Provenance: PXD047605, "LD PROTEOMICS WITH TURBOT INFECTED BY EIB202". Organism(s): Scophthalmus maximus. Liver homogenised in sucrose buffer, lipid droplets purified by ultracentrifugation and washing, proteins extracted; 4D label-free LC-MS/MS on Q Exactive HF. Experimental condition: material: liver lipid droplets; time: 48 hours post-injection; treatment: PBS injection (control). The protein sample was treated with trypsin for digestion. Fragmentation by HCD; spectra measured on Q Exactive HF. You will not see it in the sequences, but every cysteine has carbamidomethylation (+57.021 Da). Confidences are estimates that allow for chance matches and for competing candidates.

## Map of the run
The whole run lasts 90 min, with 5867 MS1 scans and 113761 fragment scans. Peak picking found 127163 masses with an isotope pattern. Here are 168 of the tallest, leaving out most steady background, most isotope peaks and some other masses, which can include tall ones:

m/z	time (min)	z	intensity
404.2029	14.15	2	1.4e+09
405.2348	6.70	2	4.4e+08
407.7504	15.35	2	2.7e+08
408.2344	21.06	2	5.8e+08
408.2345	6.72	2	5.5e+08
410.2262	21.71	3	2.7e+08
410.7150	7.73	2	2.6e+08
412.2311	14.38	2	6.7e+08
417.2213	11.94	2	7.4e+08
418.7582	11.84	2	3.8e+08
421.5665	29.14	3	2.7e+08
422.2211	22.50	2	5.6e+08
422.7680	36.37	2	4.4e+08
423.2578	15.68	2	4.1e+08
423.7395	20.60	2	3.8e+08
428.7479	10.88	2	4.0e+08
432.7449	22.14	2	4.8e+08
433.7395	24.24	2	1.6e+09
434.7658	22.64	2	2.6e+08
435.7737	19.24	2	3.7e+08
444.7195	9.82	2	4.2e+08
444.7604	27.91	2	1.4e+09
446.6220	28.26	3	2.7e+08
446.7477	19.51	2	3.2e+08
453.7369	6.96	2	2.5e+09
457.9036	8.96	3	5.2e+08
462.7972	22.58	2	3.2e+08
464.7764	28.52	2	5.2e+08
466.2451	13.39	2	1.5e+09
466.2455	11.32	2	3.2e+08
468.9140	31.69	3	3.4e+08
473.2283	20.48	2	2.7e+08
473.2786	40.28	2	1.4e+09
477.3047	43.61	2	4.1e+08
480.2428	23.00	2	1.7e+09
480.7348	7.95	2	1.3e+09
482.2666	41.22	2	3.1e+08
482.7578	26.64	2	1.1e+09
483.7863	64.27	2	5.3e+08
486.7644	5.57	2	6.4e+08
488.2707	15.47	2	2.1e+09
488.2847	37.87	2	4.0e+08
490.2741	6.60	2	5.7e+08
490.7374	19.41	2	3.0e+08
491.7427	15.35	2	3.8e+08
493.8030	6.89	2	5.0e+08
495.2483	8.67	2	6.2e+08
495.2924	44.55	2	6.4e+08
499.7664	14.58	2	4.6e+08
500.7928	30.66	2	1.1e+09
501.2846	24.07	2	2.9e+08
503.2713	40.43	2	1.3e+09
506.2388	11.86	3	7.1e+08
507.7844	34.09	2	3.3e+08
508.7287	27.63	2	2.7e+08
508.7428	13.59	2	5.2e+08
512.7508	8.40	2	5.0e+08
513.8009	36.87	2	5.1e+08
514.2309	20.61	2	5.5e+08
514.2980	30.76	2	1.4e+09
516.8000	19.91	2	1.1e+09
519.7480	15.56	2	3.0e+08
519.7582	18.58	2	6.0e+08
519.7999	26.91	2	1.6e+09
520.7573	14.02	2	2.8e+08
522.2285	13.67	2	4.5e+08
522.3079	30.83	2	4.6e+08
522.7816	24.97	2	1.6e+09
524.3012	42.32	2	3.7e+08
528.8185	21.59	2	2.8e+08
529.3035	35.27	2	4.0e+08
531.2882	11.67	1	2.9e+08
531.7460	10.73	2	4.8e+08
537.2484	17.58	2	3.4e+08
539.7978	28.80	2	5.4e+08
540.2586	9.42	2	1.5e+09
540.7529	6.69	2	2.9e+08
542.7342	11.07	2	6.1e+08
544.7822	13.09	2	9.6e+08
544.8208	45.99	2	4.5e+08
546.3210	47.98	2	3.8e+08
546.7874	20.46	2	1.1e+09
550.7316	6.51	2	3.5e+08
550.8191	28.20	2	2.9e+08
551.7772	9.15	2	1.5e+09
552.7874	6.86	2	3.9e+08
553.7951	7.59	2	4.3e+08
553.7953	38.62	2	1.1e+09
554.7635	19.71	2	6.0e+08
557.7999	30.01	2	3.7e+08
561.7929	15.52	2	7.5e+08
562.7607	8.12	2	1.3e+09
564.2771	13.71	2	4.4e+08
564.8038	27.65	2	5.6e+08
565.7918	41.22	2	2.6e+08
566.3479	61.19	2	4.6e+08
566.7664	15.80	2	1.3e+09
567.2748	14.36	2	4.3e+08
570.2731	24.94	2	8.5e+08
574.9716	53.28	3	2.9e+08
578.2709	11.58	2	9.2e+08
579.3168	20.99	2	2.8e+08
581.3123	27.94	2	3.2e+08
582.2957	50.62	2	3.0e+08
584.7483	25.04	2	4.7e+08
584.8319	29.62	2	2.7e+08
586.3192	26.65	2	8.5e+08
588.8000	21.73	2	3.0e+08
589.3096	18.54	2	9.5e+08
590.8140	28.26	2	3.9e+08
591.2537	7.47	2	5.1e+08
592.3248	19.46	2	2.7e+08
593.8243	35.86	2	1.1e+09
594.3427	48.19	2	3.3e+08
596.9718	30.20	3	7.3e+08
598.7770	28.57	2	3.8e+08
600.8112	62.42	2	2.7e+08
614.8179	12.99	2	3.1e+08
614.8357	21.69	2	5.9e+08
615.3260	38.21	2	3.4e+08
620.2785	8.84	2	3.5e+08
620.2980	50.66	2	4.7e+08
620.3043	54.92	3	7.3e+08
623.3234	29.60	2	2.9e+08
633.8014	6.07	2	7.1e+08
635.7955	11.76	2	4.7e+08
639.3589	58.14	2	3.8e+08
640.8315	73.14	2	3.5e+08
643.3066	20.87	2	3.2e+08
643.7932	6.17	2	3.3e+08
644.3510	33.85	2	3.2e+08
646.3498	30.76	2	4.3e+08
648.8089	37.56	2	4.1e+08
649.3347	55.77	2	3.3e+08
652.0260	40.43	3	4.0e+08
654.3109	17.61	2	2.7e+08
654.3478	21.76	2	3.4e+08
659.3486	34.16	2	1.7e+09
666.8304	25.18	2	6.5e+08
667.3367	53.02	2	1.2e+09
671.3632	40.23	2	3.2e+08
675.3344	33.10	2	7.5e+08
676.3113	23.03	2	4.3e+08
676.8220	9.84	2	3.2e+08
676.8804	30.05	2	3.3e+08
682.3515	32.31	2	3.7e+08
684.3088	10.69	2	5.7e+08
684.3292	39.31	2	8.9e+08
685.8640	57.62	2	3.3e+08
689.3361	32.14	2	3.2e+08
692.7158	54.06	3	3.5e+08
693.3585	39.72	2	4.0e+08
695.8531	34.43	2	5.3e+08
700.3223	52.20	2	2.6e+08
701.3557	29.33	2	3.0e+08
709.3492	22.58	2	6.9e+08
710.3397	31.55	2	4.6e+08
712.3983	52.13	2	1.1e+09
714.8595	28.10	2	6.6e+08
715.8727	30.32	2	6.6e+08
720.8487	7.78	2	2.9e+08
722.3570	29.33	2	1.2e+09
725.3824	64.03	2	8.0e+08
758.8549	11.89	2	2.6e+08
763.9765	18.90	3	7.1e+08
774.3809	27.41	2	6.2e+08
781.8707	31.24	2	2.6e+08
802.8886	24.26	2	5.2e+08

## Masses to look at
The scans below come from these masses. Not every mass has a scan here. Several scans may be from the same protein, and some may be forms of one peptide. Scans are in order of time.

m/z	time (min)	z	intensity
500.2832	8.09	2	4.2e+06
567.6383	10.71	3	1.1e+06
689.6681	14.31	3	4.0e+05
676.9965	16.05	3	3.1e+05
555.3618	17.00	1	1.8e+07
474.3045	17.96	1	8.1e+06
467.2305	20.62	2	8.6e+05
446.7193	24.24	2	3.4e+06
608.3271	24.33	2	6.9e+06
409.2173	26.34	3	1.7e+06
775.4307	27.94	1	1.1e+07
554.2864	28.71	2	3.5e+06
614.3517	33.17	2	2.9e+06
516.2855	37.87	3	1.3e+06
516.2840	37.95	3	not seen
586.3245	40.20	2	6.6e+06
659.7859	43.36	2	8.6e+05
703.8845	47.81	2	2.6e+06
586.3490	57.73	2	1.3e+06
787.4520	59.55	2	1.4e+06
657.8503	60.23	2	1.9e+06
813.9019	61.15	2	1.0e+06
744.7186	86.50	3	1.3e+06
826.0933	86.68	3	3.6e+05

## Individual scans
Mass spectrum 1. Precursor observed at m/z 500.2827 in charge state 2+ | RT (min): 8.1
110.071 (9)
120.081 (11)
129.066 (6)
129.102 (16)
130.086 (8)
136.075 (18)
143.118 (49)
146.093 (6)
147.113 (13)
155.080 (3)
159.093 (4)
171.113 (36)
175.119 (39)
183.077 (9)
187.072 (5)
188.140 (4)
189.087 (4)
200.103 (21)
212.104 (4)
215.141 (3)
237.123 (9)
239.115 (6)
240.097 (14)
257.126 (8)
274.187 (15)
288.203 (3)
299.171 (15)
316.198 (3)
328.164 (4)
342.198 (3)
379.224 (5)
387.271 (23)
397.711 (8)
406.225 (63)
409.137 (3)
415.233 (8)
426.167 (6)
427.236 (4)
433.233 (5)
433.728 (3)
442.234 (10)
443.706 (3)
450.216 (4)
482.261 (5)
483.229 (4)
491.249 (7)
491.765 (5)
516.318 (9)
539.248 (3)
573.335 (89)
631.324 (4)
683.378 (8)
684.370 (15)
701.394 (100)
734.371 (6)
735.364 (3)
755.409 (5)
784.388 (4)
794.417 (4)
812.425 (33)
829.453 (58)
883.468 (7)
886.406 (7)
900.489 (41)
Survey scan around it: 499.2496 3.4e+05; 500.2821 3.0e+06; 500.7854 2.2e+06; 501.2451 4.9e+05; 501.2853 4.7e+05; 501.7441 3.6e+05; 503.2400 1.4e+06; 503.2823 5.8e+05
Top hit: VAQQGELVR (confidence 0.99)
Source protein: Lactoylglutathione lyase (F2P81_004883, A0A6A4T7M5)
Peak annotations:
143.118 → a2
171.113 → b2
175.119 → y1
187.072 → internal GE
200.103 → internal AQ
257.126 → internal QQ
274.187 → y2
299.171 → b3
328.164 → internal AQQ
342.198 → y6-H2O(2+)
387.271 → y3
406.225 → y7-H2O(2+)
415.233 → y7(2+)
442.234 → y8-NH3(2+)
491.765 → parent-NH3(2+)
516.318 → y4
573.335 → y5
683.378 → y6-H2O
684.370 → y6-NH3
701.394 → y6
812.425 → y7-NH3
829.453 → y7
883.468 → y8-NH3
900.489 → y8

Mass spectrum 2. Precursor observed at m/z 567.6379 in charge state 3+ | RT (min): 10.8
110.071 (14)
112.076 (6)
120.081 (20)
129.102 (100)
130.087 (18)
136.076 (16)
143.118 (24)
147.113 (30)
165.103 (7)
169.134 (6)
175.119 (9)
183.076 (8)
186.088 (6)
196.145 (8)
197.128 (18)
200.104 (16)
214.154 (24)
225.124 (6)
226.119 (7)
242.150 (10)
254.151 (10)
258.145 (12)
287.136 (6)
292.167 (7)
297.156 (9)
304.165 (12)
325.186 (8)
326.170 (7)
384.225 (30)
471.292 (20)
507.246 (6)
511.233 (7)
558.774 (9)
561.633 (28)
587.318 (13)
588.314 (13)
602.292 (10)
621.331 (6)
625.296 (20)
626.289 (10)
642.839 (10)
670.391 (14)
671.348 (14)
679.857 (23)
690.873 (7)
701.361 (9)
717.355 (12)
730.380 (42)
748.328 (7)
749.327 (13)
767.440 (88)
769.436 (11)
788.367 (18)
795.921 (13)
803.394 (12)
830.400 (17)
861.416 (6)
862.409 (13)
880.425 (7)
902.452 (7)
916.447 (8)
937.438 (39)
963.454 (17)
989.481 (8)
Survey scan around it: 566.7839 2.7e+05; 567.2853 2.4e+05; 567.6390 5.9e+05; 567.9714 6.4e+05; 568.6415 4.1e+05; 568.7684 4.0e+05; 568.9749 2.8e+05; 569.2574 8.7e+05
Top hit: QLTGQDYKPGAAPVQK (confidence 0.90)
Source protein: Lactoylglutathione lyase (F2P81_004883, A0A6A4T7M5)
Peak annotations:
129.102 → y1-H2O
130.087 → y1-NH3
136.076 → immonium Y
147.113 → y1
169.134 → internal PV-CO
186.088 → internal GQ
197.128 → internal PV
200.104 → internal GAA
214.154 → a2
225.124 → b2-NH3
226.119 → internal PGA
242.150 → b2
258.145 → y2-NH3
287.136 → internal TGQ
292.167 → internal YK
297.156 → internal PGAA
325.186 → b3-H2O
326.170 → b3-NH3
384.225 → y8(2+)
471.292 → y4
561.633 → parent-H2O(3+)
587.318 → y11(2+)
625.296 → b6-H2O
642.839 → y12-NH3(2+)
670.391 → y7
671.348 → y13-NH3(2+)
679.857 → y13(2+)
730.380 → y14(2+)
767.440 → y8
916.447 → b8-H2O

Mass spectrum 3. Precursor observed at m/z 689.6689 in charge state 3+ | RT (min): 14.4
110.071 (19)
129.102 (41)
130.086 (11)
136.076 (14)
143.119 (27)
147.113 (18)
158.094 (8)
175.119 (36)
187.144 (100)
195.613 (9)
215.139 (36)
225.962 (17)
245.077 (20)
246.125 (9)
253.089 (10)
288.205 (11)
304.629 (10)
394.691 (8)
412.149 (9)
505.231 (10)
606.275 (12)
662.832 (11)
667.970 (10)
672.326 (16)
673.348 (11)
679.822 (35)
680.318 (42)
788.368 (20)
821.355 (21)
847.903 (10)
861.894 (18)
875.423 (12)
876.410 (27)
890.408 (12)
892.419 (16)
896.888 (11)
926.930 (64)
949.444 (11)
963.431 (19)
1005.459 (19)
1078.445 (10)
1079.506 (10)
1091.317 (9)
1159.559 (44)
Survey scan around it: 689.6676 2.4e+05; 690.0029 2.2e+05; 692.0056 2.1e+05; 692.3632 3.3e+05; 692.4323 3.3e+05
Top hit: TLTGEDYKPVAASGATGGEDK (confidence 0.90)
Source protein: Lactoylglutathione lyase (F2P81_004883, A0A6A4T7M5)
Peak annotations:
129.102 → y1-H2O
130.086 → y1-NH3
136.076 → immonium Y
147.113 → y1
187.144 → a2
215.139 → b2
245.077 → internal ED
505.231 → y5
606.275 → y6
821.355 → y9
847.903 → y17(2+)
876.410 → y18(2+)
890.408 → b8-H2O
926.930 → y19(2+)
963.431 → y11
1159.559 → y13

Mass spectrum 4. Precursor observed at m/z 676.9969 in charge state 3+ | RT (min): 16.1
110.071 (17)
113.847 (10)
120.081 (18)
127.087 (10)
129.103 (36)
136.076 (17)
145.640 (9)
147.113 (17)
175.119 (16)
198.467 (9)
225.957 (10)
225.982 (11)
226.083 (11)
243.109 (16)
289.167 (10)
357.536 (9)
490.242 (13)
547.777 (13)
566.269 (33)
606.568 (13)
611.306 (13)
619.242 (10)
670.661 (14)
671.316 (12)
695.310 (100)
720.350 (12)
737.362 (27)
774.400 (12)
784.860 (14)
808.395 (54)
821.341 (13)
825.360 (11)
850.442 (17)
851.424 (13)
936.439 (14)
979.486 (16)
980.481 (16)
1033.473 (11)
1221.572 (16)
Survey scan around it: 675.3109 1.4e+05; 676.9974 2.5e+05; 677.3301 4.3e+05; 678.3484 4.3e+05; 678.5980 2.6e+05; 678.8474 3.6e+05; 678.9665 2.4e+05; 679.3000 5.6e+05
Top hit: LQHQTELENQIEYNNR (confidence 0.99)
Source protein: Serine/threonine-protein kinase TAO3 (TAOK3, A0A8D3DK46)
Peak annotations:
110.071 → immonium H
136.076 → immonium Y
175.119 → y1
243.109 → internal NQ
289.167 → y2
490.242 → b8(2+)
566.269 → y4
611.306 → b10(2+)
671.316 → parent-NH3(3+)
695.310 → y5
737.362 → b6
808.395 → y6
850.442 → b7
936.439 → y7
979.486 → b8
980.481 → b8 13C
1033.473 → y8-NH3
1221.572 → b10

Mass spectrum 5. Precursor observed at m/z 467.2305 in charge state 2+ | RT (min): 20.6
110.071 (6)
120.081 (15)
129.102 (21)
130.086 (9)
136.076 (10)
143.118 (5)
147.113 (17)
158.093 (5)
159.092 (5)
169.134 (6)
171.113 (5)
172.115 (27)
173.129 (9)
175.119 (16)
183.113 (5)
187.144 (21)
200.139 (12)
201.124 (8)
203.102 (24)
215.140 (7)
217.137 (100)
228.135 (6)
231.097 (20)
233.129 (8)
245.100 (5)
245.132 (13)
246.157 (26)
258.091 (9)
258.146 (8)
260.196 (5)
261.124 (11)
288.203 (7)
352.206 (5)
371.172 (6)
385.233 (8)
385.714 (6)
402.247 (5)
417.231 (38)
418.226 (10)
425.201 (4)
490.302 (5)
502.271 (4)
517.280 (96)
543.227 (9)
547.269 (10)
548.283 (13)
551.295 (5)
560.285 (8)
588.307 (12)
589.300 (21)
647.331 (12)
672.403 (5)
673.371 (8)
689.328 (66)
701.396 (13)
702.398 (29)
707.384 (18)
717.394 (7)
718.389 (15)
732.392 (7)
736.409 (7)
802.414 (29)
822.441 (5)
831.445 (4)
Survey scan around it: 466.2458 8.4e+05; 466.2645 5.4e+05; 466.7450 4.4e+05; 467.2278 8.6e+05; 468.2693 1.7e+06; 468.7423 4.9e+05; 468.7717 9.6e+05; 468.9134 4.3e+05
Top hit: MLGDPCLK (confidence 0.99)
Source protein: Lactoylglutathione lyase (F2P81_004883, A0A6A4T7M5)
Peak annotations:
129.102 → y1-H2O
130.086 → y1-NH3
147.113 → y1
217.137 → a2
245.132 → b2
260.196 → y2
371.172 → internal PCL
517.280 → y4
689.328 → y6
802.414 → y7

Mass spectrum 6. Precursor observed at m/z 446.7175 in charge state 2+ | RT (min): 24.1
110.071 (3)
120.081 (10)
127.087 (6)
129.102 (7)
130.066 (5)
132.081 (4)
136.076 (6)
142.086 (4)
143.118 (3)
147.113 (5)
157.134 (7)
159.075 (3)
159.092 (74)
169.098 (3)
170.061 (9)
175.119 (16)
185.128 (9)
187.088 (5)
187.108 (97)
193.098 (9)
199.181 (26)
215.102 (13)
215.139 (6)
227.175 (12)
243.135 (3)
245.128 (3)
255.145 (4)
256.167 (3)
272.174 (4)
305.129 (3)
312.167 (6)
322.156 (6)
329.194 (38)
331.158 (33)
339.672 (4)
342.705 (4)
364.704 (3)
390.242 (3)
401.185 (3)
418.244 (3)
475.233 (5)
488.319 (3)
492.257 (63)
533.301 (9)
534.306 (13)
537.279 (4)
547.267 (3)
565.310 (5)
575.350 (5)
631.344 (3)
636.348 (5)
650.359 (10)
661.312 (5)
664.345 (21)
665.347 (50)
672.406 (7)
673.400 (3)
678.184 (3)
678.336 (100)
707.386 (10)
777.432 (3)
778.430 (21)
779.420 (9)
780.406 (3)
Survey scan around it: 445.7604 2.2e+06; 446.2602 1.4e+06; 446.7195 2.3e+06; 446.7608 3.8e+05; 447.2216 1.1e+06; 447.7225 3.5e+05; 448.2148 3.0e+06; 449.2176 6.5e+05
Top hit: DVWYGPR (confidence 0.99)
Source protein: Lactoylglutathione lyase (F2P81_004883, A0A6A4T7M5)
Peak annotations:
136.076 → immonium Y
159.092 → immonium W
175.119 → y1
187.108 → a2
215.102 → b2
255.145 → y2-NH3
272.174 → y2
312.167 → y3-NH3
329.194 → y3
331.158 → y5-NH3(2+)
339.672 → y5(2+)
401.185 → b3
475.233 → y4-NH3
492.257 → y4
661.312 → y5-NH3
678.336 → y5
Another precursor seems to contribute: LAAAFGVSR (2+), giving b2 185.128, b3 256.167, y4 418.244, y5 565.310, y6 636.348, y7 707.386

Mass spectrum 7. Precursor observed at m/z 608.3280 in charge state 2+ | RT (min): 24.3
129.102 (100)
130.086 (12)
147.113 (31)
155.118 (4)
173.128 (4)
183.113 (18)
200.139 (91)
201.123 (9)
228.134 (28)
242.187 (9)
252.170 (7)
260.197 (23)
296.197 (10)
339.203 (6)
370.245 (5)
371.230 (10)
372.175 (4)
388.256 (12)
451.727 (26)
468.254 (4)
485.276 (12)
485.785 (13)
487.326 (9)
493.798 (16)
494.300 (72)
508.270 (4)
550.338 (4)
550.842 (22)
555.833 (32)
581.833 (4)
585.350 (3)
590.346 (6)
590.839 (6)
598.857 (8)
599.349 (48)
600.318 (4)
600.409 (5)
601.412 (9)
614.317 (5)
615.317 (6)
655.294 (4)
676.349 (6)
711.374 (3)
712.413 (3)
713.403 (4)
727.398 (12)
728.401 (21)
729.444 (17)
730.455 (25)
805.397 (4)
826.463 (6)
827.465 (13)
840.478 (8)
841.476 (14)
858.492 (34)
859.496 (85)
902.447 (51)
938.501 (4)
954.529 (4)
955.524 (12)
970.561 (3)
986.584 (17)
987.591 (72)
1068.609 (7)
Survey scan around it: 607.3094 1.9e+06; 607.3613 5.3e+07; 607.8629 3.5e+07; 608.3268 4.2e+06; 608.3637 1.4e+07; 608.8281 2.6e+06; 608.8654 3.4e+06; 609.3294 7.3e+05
Top hit: VTIPEAEVETK (confidence 0.99)
Source protein: Lactoylglutathione lyase (F2P81_004883, A0A6A4T7M5)
Peak annotations:
129.102 → y1-H2O
130.086 → y1-NH3
147.113 → y1
173.128 → a2
183.113 → b2-H2O
201.123 → b2
296.197 → b3-H2O
451.727 → y8(2+)
508.270 → y9(2+)
676.349 → y6
805.397 → y7
902.447 → y8
Another precursor seems to contribute: NLKEEIVQLK (2+), giving b2 228.134, y2 260.197, y3 388.256, y4 487.326, y5 600.409, b5 614.317, b6 727.398, b7 826.463, y7 858.492, b8 954.529, y8 986.584

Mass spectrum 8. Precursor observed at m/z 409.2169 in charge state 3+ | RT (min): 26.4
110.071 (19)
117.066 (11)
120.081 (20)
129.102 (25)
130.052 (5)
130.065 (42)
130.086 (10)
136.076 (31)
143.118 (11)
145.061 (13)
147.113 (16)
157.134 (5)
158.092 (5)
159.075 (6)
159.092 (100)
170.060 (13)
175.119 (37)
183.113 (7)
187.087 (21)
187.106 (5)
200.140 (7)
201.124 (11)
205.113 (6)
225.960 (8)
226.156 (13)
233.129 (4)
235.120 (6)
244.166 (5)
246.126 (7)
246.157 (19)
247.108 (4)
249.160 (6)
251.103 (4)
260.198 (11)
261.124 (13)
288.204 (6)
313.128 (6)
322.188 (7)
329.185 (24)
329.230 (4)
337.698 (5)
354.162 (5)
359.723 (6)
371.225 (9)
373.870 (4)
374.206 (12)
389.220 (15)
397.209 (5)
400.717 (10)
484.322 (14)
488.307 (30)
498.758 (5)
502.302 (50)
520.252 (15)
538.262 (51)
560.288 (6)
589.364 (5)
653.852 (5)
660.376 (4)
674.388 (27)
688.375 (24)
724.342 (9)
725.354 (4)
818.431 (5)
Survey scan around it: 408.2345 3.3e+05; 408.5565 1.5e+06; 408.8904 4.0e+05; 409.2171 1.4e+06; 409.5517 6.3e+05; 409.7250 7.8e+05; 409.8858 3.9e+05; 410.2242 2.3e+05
Top hit: KPYIWEYAR (confidence 0.99)
Source protein: Lactoylglutathione lyase (F2P81_004883, A0A6A4T7M5)
Peak annotations:
136.076 → immonium Y
158.092 → y1-NH3
159.092 → immonium W
175.119 → y1
205.113 → y3(2+)
226.156 → b2
246.157 → y2
261.124 → y4-NH3(2+)
354.162 → y5-NH3(2+)
374.206 → internal PYI
389.220 → b3
502.302 → b4
520.252 → y4-H2O
538.262 → y4
560.288 → internal PYIW
688.375 → b5
724.342 → y5

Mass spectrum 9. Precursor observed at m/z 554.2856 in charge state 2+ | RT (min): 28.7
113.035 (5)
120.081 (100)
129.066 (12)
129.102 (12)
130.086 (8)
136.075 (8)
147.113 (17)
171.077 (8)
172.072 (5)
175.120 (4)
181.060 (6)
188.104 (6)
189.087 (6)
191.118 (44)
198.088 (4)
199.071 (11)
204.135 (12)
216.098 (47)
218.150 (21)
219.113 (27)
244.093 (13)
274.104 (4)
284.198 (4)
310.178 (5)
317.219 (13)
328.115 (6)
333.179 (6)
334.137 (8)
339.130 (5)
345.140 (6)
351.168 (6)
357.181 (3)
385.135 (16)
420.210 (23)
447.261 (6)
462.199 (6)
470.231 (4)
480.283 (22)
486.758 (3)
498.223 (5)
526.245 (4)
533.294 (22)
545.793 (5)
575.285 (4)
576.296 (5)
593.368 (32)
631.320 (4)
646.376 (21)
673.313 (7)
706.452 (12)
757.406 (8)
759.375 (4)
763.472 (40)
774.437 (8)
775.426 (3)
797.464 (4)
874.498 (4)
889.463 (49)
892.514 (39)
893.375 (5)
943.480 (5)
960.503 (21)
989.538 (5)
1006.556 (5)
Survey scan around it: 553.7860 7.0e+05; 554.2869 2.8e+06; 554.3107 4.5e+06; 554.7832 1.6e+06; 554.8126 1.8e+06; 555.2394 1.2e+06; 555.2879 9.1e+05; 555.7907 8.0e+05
Top hit: FADQLLSEGK (confidence 0.99)
Source protein: Lactoylglutathione lyase (F2P81_004883, A0A6A4T7M5)
Peak annotations:
120.081 → immonium F
129.102 → y1-H2O
130.086 → y1-NH3
147.113 → y1
191.118 → a2
204.135 → y2
219.113 → b2
244.093 → internal DQ
274.104 → internal SEG
333.179 → y3
334.137 → b3
420.210 → y4
462.199 → b4
533.294 → y5
575.285 → b5
646.376 → y6
757.406 → y7-NH3
774.437 → y7
889.463 → y8
943.480 → y9-NH3
960.503 → y9
Another precursor seems to contribute: TNEGLLYVAK (2+), giving b2 216.098, y2 218.150, y3 317.219, b3 345.140, y4 480.283, y5 593.368, y6 706.452, y7 763.472, y8 892.514, y9 1006.556

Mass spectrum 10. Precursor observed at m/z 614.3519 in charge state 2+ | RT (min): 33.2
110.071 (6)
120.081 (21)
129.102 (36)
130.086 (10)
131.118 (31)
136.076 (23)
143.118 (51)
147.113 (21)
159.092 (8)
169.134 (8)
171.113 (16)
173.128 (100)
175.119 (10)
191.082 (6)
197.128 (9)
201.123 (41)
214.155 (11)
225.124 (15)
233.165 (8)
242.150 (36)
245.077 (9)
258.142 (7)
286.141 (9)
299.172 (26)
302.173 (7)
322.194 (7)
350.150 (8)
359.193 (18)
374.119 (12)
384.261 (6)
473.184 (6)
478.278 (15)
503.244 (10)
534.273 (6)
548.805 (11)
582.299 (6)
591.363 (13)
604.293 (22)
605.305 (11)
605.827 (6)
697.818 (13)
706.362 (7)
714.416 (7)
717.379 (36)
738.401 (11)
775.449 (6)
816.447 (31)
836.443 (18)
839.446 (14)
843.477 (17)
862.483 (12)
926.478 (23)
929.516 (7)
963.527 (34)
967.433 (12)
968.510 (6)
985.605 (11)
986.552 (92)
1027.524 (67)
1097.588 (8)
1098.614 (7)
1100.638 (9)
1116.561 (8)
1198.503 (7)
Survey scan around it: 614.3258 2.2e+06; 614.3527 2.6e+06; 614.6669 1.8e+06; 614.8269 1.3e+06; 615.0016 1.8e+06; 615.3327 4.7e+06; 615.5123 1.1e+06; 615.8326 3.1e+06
Top hit: LQGLVLTGSPDK (confidence 0.99)
Source protein: 2-oxo-4-hydroxy-4-carboxy-5-ureidoimidazoline decarboxylase (F2P81_019193, A0A6A4RZ02)
Peak annotations:
129.102 → y1-H2O
130.086 → y1-NH3
147.113 → y1
214.155 → a2
225.124 → b2-NH3
242.150 → b2
299.172 → b3
359.193 → y3
503.244 → y5
548.805 → y11-H2O(2+)
604.293 → y6
717.379 → y7
816.447 → y8
986.552 → y10
1097.588 → y11-NH3
Another precursor seems to contribute: TVTSTM[Oxidation]LGVFR (2+), giving y1 175.119, b2 201.123, b3 302.173, y4 478.278, y5 591.363, y6 738.401, y7 839.446, y8 926.478, y9 1027.524

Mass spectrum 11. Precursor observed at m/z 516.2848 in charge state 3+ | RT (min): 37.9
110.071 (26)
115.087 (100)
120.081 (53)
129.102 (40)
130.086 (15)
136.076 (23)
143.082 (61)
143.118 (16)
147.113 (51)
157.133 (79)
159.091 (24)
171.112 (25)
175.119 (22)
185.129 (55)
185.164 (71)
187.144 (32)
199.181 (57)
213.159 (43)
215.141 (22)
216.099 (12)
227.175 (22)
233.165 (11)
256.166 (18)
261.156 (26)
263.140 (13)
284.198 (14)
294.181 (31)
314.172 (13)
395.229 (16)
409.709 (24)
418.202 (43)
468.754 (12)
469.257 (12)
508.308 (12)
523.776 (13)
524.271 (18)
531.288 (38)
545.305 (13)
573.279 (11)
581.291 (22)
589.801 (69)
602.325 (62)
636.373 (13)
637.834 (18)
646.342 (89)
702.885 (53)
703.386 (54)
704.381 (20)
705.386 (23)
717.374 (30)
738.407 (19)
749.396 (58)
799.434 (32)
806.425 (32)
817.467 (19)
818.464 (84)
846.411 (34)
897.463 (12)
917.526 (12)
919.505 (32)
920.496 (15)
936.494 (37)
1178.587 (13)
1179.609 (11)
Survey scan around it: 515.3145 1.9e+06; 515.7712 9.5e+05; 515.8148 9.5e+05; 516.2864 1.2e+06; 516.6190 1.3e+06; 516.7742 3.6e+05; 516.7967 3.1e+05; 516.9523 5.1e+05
Top hit: AALLNQHYQITFK (confidence 0.99)
Source protein: Lactoylglutathione lyase (F2P81_004883, A0A6A4T7M5)
Peak annotations:
110.071 → immonium H
115.087 → a2
120.081 → immonium F
129.102 → y1-H2O
130.086 → y1-NH3
136.076 → immonium Y
143.082 → b2
147.113 → y1
256.166 → b3
294.181 → y2
395.229 → y3
468.754 → y7(2+)
469.257 → y7(2+) 13C
508.308 → y4
523.776 → y8-H2O(2+)
524.271 → y8-NH3(2+)
581.291 → y9-NH3(2+)
589.801 → y9(2+)
636.373 → y5
637.834 → y10-NH3(2+)
646.342 → y10(2+)
702.885 → y11(2+)
703.386 → y11(2+) 13C
738.407 → y12(2+)
799.434 → y6
936.494 → y7
1178.587 → y9
Another precursor seems to contribute: ALEWLGADR (2+), giving y1 175.119, b2 185.129, b3 314.172, y4 418.202, y5 531.288, y7 846.411

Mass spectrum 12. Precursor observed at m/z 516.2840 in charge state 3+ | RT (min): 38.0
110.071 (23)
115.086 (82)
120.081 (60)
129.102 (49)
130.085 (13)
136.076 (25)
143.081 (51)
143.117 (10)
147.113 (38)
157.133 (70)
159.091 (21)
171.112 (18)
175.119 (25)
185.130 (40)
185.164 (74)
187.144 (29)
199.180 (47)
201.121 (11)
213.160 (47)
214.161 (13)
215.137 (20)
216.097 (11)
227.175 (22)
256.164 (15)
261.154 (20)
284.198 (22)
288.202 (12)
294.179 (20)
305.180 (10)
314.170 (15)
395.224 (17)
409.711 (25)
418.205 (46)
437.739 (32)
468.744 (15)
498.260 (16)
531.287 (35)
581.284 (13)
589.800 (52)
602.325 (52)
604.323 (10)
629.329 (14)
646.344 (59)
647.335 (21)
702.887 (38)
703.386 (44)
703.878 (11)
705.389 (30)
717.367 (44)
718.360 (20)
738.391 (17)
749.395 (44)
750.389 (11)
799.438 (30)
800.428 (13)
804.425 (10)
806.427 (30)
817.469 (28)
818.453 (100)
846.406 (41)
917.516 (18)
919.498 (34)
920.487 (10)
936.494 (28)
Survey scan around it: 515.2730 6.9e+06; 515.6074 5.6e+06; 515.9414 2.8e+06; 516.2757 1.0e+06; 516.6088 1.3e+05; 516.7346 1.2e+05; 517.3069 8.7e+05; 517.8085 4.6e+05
Same precursor as scan 11 and at about the same time. Recurring here: that scan's y3, y6, y7, y7(2+), y9(2+), y10(2+), y11(2+) and y12(2+).
Top hit: AALLNQHYQITFK (confidence 0.99)
Source protein: Lactoylglutathione lyase (F2P81_004883, A0A6A4T7M5)
Peak annotations:
110.071 → immonium H
115.086 → a2
120.081 → immonium F
129.102 → y1-H2O
130.085 → y1-NH3
136.076 → immonium Y
143.081 → b2
147.113 → y1
256.164 → b3
294.179 → y2
395.224 → y3
468.744 → y7(2+)
581.284 → y9-NH3(2+)
589.800 → y9(2+)
646.344 → y10(2+)
702.887 → y11(2+)
703.386 → y11(2+) 13C
738.391 → y12(2+)
799.438 → y6
936.494 → y7
Another precursor seems to contribute: ALEWLGADR (2+), giving y1 175.119, b2 185.130, b3 314.170, y4 418.205, y5 531.287, y6 717.367, y7 846.406

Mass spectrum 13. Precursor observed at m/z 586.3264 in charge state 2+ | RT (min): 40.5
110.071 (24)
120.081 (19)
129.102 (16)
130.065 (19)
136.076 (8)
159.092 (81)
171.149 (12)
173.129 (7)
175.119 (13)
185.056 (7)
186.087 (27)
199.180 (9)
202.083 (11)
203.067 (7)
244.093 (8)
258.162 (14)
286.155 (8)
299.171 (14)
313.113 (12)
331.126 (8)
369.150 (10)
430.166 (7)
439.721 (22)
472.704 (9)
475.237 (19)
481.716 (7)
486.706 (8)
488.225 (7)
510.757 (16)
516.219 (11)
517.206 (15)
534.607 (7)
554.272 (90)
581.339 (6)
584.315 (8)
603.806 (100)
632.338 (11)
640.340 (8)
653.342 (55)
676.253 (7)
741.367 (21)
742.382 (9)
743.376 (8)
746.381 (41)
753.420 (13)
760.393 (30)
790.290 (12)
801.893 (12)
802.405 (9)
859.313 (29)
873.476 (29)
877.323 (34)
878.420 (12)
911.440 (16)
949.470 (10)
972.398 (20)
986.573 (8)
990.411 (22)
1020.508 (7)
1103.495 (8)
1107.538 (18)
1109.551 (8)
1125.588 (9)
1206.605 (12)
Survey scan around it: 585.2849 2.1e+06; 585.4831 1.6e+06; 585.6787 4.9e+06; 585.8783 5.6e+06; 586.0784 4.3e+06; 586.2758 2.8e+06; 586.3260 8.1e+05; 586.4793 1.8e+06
Top hit: ANILQQLSER (confidence 0.90)
Source protein: 2-oxo-4-hydroxy-4-carboxy-5-ureidoimidazoline decarboxylase (F2P81_019193, A0A6A4RZ02)
Peak annotations:
175.119 → y1
186.087 → b2
299.171 → b3
632.338 → y5
742.382 → y6-H2O
760.393 → y6
873.476 → y7

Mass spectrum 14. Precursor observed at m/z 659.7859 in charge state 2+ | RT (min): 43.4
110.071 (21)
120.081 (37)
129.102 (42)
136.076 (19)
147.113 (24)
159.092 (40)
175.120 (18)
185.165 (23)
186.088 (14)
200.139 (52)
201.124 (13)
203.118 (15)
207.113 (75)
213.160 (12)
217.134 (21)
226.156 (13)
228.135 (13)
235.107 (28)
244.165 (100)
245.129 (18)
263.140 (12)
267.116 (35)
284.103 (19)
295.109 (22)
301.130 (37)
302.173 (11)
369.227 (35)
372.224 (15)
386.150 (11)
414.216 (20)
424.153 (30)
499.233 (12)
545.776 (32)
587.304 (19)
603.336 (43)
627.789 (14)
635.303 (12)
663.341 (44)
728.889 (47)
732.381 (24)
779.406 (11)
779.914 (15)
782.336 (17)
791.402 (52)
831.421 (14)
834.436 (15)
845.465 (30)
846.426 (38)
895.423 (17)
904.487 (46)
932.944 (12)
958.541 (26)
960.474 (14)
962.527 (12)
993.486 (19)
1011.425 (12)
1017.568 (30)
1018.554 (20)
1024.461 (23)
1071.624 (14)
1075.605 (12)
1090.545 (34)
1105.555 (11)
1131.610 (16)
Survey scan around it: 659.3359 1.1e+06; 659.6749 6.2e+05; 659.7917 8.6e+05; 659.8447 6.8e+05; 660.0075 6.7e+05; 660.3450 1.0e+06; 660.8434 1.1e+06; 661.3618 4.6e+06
Top hit: M[Oxidation]FEIM[Oxidation]FEDPK (confidence 0.99)
Source protein: Lactoylglutathione lyase (F2P81_004883, A0A6A4T7M5)
Peak annotations:
120.081 → immonium F
129.102 → y1-H2O
147.113 → y1
226.156 → y2-H2O
244.165 → y2
267.116 → a2
295.109 → b2
424.153 → b3
627.789 → parent-CH4SO(2+)
635.303 → y5
782.336 → y6
831.421 → y7-CH4SO
895.423 → y7
1024.461 → y8
Another precursor seems to contribute: SFGQTPCQLLIEPHPPR (3+), giving y1 175.120, b2 235.107, y3 369.227, y5 603.336, y6 732.381, y7 845.465, y8 958.541, y9 1071.624

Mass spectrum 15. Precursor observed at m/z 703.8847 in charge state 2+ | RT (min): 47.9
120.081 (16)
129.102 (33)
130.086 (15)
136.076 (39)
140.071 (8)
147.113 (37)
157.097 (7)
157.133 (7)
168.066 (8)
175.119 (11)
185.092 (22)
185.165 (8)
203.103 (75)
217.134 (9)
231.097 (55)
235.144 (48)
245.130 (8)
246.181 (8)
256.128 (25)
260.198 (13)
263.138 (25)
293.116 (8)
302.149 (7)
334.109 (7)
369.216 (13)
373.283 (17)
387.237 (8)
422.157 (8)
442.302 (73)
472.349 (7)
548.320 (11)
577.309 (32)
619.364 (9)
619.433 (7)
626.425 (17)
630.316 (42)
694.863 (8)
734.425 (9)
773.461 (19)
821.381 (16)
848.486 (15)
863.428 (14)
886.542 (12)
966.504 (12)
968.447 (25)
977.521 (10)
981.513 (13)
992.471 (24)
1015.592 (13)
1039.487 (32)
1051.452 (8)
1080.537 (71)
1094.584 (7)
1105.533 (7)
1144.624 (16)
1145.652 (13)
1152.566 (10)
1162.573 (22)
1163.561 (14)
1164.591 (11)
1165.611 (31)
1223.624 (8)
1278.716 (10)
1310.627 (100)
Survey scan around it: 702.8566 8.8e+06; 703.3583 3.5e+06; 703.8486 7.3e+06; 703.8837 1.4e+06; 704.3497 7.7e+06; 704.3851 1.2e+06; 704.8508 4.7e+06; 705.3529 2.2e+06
Top hit: VYEELM[Oxidation]AIPVVK (confidence 0.99)
Source protein: Lactoylglutathione lyase (F2P81_004883, A0A6A4T7M5)
Peak annotations:
129.102 → y1-H2O
130.086 → y1-NH3
136.076 → immonium Y
147.113 → y1
235.144 → a2
245.130 → b2-H2O
246.181 → y2
263.138 → b2
387.237 → y7(2+)
422.157 → internal YEE
442.302 → y4
626.425 → y6
773.461 → y7
886.542 → y8
1015.592 → y9
1144.624 → y10

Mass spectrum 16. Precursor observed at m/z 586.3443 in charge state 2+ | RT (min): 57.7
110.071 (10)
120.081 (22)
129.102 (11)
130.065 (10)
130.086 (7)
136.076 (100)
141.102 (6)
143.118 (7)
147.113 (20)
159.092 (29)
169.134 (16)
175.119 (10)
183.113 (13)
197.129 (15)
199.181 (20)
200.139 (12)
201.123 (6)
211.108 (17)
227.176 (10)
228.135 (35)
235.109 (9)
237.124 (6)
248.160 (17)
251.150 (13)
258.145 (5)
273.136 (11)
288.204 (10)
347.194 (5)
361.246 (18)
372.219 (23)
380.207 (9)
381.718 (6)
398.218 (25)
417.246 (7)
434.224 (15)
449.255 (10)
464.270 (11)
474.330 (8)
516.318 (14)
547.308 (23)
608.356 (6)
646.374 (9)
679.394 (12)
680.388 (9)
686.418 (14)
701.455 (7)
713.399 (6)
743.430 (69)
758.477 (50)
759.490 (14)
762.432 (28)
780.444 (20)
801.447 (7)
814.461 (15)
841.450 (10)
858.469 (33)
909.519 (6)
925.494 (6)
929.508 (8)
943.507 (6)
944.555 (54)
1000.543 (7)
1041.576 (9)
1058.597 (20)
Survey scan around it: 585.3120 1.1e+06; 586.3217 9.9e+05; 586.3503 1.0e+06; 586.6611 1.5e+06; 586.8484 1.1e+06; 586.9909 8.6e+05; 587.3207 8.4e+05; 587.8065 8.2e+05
Top hit: INWGNLIITK (confidence 0.99)
Source protein: Lactoylglutathione lyase (F2P81_004883, A0A6A4T7M5)
Peak annotations:
129.102 → y1-H2O
130.086 → y1-NH3
147.113 → y1
159.092 → immonium W
200.139 → a2
211.108 → b2-NH3
228.135 → b2
248.160 → y2
361.246 → y3
464.270 → y8-NH3(2+)
474.330 → y4
701.455 → y6
758.477 → y7
944.555 → y8
1041.576 → y9-NH3
1058.597 → y9

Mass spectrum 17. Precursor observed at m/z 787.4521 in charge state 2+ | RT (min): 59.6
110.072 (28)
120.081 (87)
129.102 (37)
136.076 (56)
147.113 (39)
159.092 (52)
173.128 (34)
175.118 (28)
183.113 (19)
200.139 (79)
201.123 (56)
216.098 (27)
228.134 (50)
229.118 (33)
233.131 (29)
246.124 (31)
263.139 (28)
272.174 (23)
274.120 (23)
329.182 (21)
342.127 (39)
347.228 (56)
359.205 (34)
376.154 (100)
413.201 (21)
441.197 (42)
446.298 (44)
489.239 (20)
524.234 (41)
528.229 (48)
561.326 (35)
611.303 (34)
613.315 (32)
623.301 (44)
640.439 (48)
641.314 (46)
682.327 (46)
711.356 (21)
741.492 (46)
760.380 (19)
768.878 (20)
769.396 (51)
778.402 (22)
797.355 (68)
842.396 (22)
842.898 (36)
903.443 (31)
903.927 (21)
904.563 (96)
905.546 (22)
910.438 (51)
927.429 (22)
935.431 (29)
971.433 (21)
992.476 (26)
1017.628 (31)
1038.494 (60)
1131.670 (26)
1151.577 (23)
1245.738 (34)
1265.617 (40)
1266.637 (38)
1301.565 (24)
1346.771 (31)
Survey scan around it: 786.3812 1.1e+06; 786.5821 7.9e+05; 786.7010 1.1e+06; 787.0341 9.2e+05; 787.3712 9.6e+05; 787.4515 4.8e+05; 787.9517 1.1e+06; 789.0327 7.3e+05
Top hit: NLTNNLYTPIVALK (confidence 0.99)
Source protein: Retinol dehydrogenase (rdh8a, A0A8D2ZQE4)
Peak annotations:
129.102 → y1-H2O
136.076 → immonium Y
147.113 → y1
200.139 → a2
228.134 → b2
329.182 → b3
640.439 → y6
741.492 → y7
904.563 → y8
1017.628 → y9
1131.670 → y10
1245.738 → y11
1346.771 → y12
Another precursor seems to contribute: DLM[Oxidation]LWM[Oxidation]DGVNLQIDAHDSPR (3+), giving y1 175.118, b2 229.118, y2 272.174, y3 359.205, b3 376.154, b4 489.239, y6 682.327, y7 797.355, y8 910.438, y9 1038.494, y10 1151.577, y11 1265.617

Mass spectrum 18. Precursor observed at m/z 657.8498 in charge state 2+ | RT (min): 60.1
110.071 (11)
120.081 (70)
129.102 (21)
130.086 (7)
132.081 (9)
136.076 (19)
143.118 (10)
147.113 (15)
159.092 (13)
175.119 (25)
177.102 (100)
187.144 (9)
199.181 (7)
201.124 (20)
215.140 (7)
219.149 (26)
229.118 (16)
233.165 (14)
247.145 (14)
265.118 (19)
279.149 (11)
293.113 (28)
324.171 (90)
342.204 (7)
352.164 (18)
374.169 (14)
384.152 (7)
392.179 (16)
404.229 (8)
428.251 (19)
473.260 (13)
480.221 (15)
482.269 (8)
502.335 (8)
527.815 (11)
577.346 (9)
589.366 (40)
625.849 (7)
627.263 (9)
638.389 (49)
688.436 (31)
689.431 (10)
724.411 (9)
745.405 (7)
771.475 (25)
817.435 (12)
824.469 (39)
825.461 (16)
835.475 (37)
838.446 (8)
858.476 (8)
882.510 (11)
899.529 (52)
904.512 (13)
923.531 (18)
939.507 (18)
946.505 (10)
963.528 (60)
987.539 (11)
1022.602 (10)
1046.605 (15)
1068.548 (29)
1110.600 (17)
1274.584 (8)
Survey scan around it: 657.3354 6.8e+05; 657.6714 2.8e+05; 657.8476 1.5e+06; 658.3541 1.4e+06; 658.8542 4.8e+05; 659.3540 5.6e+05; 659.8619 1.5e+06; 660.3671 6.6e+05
Top hit: VFETNFFGVVR (confidence 0.90)
Source protein: Retinol dehydrogenase (rdh8a, A0A8D2ZQE4)
Peak annotations:
120.081 → immonium F
175.119 → y1
219.149 → a2
247.145 → b2
577.346 → y5
724.411 → y6
838.446 → y7
939.507 → y8
1068.548 → y9
Another precursor seems to contribute: EYVVWPLPSPK (2+), giving y1 147.113, b2 293.113, b3 392.179, y4 428.251, y6 638.389, y7 824.469, y8 923.531, y9 1022.602

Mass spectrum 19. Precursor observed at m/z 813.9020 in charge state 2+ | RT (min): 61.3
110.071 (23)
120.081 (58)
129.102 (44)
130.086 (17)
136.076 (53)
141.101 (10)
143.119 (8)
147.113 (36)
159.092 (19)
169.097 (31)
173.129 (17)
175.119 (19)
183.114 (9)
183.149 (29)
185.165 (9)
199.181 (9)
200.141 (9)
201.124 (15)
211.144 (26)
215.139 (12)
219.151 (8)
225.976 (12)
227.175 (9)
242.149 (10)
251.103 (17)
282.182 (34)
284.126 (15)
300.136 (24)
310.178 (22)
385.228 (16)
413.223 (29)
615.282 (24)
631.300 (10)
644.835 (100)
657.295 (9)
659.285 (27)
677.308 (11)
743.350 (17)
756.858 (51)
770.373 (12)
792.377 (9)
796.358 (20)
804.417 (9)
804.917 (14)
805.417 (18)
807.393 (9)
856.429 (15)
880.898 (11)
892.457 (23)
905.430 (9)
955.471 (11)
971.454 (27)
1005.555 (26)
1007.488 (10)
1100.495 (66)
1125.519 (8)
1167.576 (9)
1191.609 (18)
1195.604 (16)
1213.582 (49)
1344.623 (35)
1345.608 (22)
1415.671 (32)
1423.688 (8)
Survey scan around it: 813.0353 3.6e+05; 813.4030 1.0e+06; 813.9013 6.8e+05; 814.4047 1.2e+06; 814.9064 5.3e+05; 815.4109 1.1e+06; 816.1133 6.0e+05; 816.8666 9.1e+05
Top hit: LPAMLEDIQSSMYK isolated at M+1 (confidence 0.99)
Source protein: Lactoylglutathione lyase (F2P81_004883, A0A6A4T7M5)
Peak annotations:
129.102 → y1-H2O
130.086 → y1-NH3
136.076 → immonium Y
141.101 → internal PA-CO
147.113 → y1
169.097 → internal PA
183.149 → a2
211.144 → b2
242.149 → internal IQ
282.182 → b3
300.136 → internal PAM
310.178 → y2
385.228 → a4
413.223 → b4
615.282 → y5
657.295 → internal PAMLED
743.350 → y6
756.858 → y13(2+)
770.373 → b7
856.429 → y7
971.454 → y8
1100.495 → y9
1167.576 → b11-H2O
1213.582 → y10
1344.623 → y11
1415.671 → y12

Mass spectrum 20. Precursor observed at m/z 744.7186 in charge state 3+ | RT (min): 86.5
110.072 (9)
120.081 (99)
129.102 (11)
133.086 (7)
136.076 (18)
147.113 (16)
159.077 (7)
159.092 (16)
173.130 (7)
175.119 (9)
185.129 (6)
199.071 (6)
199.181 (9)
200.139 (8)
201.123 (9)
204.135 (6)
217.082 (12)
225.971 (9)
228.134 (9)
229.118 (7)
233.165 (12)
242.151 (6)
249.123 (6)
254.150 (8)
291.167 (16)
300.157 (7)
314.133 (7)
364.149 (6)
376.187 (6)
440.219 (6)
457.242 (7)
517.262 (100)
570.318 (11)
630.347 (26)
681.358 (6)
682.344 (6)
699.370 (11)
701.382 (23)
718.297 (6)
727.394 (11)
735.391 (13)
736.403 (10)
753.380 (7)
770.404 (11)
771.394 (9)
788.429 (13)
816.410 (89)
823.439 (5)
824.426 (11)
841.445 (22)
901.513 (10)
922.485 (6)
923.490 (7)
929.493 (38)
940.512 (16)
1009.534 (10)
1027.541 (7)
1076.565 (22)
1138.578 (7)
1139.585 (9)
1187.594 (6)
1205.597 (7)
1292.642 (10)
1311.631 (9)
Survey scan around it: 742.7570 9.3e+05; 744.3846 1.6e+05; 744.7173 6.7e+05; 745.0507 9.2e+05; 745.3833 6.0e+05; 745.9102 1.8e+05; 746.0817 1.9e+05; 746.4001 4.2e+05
Top hit: ASLNALEAAVSEFIDALPESGK (confidence 0.99)
Source protein: 2-oxo-4-hydroxy-4-carboxy-5-ureidoimidazoline decarboxylase (F2P81_019193, A0A6A4RZ02)
Peak annotations:
120.081 → immonium F
129.102 → y1-H2O
147.113 → y1
159.077 → b2
173.130 → internal SL-CO
185.129 → internal AL
199.071 → internal SE-H2O
200.139 → internal LN-CO
201.123 → internal SL
204.135 → y2
217.082 → internal SE
228.134 → internal LN
229.118 → internal ID
242.151 → internal AAV
254.150 → b3-H2O
291.167 → y3
300.157 → internal IDA
314.133 → internal PES
364.149 → internal SEF
376.187 → internal FID
440.219 → b5-NH3
457.242 → b5
517.262 → y5
630.347 → y6
681.358 → b7-H2O
682.344 → b7-NH3
699.370 → b7
701.382 → y7
753.380 → b8-NH3
770.404 → b8
816.410 → y8
823.439 → b9-H2O
841.445 → b9
923.490 → b10-NH3
929.493 → y9
940.512 → b10
1009.534 → b11-H2O
1027.541 → b11
1076.565 → y10
1138.578 → b12-H2O
1139.585 → b12-H2O 13C
1187.594 → y11-H2O
1205.597 → y11
1292.642 → y12

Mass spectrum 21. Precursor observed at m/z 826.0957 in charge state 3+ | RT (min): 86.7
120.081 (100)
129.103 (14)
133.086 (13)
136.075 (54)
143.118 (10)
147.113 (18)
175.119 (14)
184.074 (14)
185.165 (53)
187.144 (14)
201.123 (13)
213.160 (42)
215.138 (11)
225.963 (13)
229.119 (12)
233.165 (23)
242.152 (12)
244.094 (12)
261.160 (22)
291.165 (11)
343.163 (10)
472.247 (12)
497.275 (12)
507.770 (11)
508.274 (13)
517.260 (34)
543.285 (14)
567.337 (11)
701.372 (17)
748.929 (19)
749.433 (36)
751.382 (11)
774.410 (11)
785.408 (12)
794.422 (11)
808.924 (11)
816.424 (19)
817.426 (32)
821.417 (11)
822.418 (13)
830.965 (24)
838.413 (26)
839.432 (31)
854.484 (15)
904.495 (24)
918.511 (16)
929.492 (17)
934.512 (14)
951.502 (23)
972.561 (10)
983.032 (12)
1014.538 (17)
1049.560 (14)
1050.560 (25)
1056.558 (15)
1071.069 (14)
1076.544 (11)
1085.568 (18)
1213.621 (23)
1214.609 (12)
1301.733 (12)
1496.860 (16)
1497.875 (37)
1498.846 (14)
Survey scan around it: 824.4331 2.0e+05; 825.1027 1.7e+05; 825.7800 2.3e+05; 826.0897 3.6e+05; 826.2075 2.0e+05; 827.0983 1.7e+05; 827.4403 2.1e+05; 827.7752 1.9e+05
Relative to scan 20, this peptide measures about 244.13 Da heavier. The peaks in common include scan 20's y1, y3, y5, y8, y9 and y10. Moved by the same mass: that scan's b5 to 701.372 (b7 here), b8 to 1014.538 (b10 here), b9 to 1085.568 (b11 here).
Top hit: PFASLNALEAAVSEFIDALPESGK (confidence 0.90)
Source protein: 2-oxo-4-hydroxy-4-carboxy-5-ureidoimidazoline decarboxylase (F2P81_019193, A0A6A4RZ02)
Peak annotations:
120.081 → immonium F
129.103 → y1-H2O
147.113 → y1
242.152 → internal AAV
291.165 → y3
517.260 → y5
701.372 → b7
816.424 → y8
929.492 → y9
1014.538 → b10
1076.544 → y10
1085.568 → b11

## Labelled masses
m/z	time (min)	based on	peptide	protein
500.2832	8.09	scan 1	VAQQGELVR	Lactoylglutathione lyase (A0A6A4T7M5)
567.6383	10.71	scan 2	QLTGQDYKPGAAPVQK	Lactoylglutathione lyase (A0A6A4T7M5)
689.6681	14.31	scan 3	TLTGEDYKPVAASGATGGEDK	Lactoylglutathione lyase (A0A6A4T7M5)
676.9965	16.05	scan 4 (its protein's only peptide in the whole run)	LQHQTELENQIEYNNR	TAOK3 (rests on one peptide)
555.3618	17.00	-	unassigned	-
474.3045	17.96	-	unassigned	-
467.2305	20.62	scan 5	MLGDPCLK	Lactoylglutathione lyase (A0A6A4T7M5)
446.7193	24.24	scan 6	DVWYGPR	Lactoylglutathione lyase (A0A6A4T7M5)
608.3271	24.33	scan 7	VTIPEAEVETK	Lactoylglutathione lyase (A0A6A4T7M5)
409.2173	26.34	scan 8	KPYIWEYAR	Lactoylglutathione lyase (A0A6A4T7M5)
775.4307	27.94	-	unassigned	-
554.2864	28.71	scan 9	FADQLLSEGK	Lactoylglutathione lyase (A0A6A4T7M5)
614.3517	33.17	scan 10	LQGLVLTGSPDK	2-oxo-4-hydroxy-4-carboxy-5-ureidoimidazoline decarboxylase (A0A6A4RZ02)
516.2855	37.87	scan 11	AALLNQHYQITFK	Lactoylglutathione lyase (A0A6A4T7M5)
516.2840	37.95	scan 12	AALLNQHYQITFK	Lactoylglutathione lyase (A0A6A4T7M5)
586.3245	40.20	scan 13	ANILQQLSER	2-oxo-4-hydroxy-4-carboxy-5-ureidoimidazoline decarboxylase (A0A6A4RZ02)
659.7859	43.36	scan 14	M[Oxidation]FEIM[Oxidation]FEDPK	Lactoylglutathione lyase (A0A6A4T7M5)
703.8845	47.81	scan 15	VYEELM[Oxidation]AIPVVK	Lactoylglutathione lyase (A0A6A4T7M5)
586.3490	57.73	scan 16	INWGNLIITK	Lactoylglutathione lyase (A0A6A4T7M5)
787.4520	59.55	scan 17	NLTNNLYTPIVALK	rdh8a
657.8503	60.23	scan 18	VFETNFFGVVR	rdh8a
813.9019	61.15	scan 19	LPAMLEDIQSSMYK isolated at M+1	Lactoylglutathione lyase (A0A6A4T7M5)
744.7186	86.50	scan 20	ASLNALEAAVSEFIDALPESGK	2-oxo-4-hydroxy-4-carboxy-5-ureidoimidazoline decarboxylase (A0A6A4RZ02)
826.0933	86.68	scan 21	PFASLNALEAAVSEFIDALPESGK	2-oxo-4-hydroxy-4-carboxy-5-ureidoimidazoline decarboxylase (A0A6A4RZ02)

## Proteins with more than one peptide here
- Scans 1, 2, 3, 5, 6, 7, 8, 9, 11, 12, 14, 15, 16 and 19: 13 peptides of Lactoylglutathione lyase (F2P81_004883, A0A6A4T7M5). These scans cover residues 284-296, 346-355, 484-492, 610-616, 636-645, 722-729, 833-841, 941-956, 1109-1129, 1331-1342, 1386-1395 and 1525-1549 of its 1857 residues.
- Scans 10, 13, 20 and 21: 4 peptides of 2-oxo-4-hydroxy-4-carboxy-5-ureidoimidazoline decarboxylase (F2P81_019193, A0A6A4RZ02). These scans cover residues 37-60, 129-138 and 162-173 of its 174 residues.
- Scans 17 and 18: 2 peptides of Retinol dehydrogenase (rdh8a, A0A8D2ZQE4). These scans cover residues 113-123 and 258-271 of its 318 residues.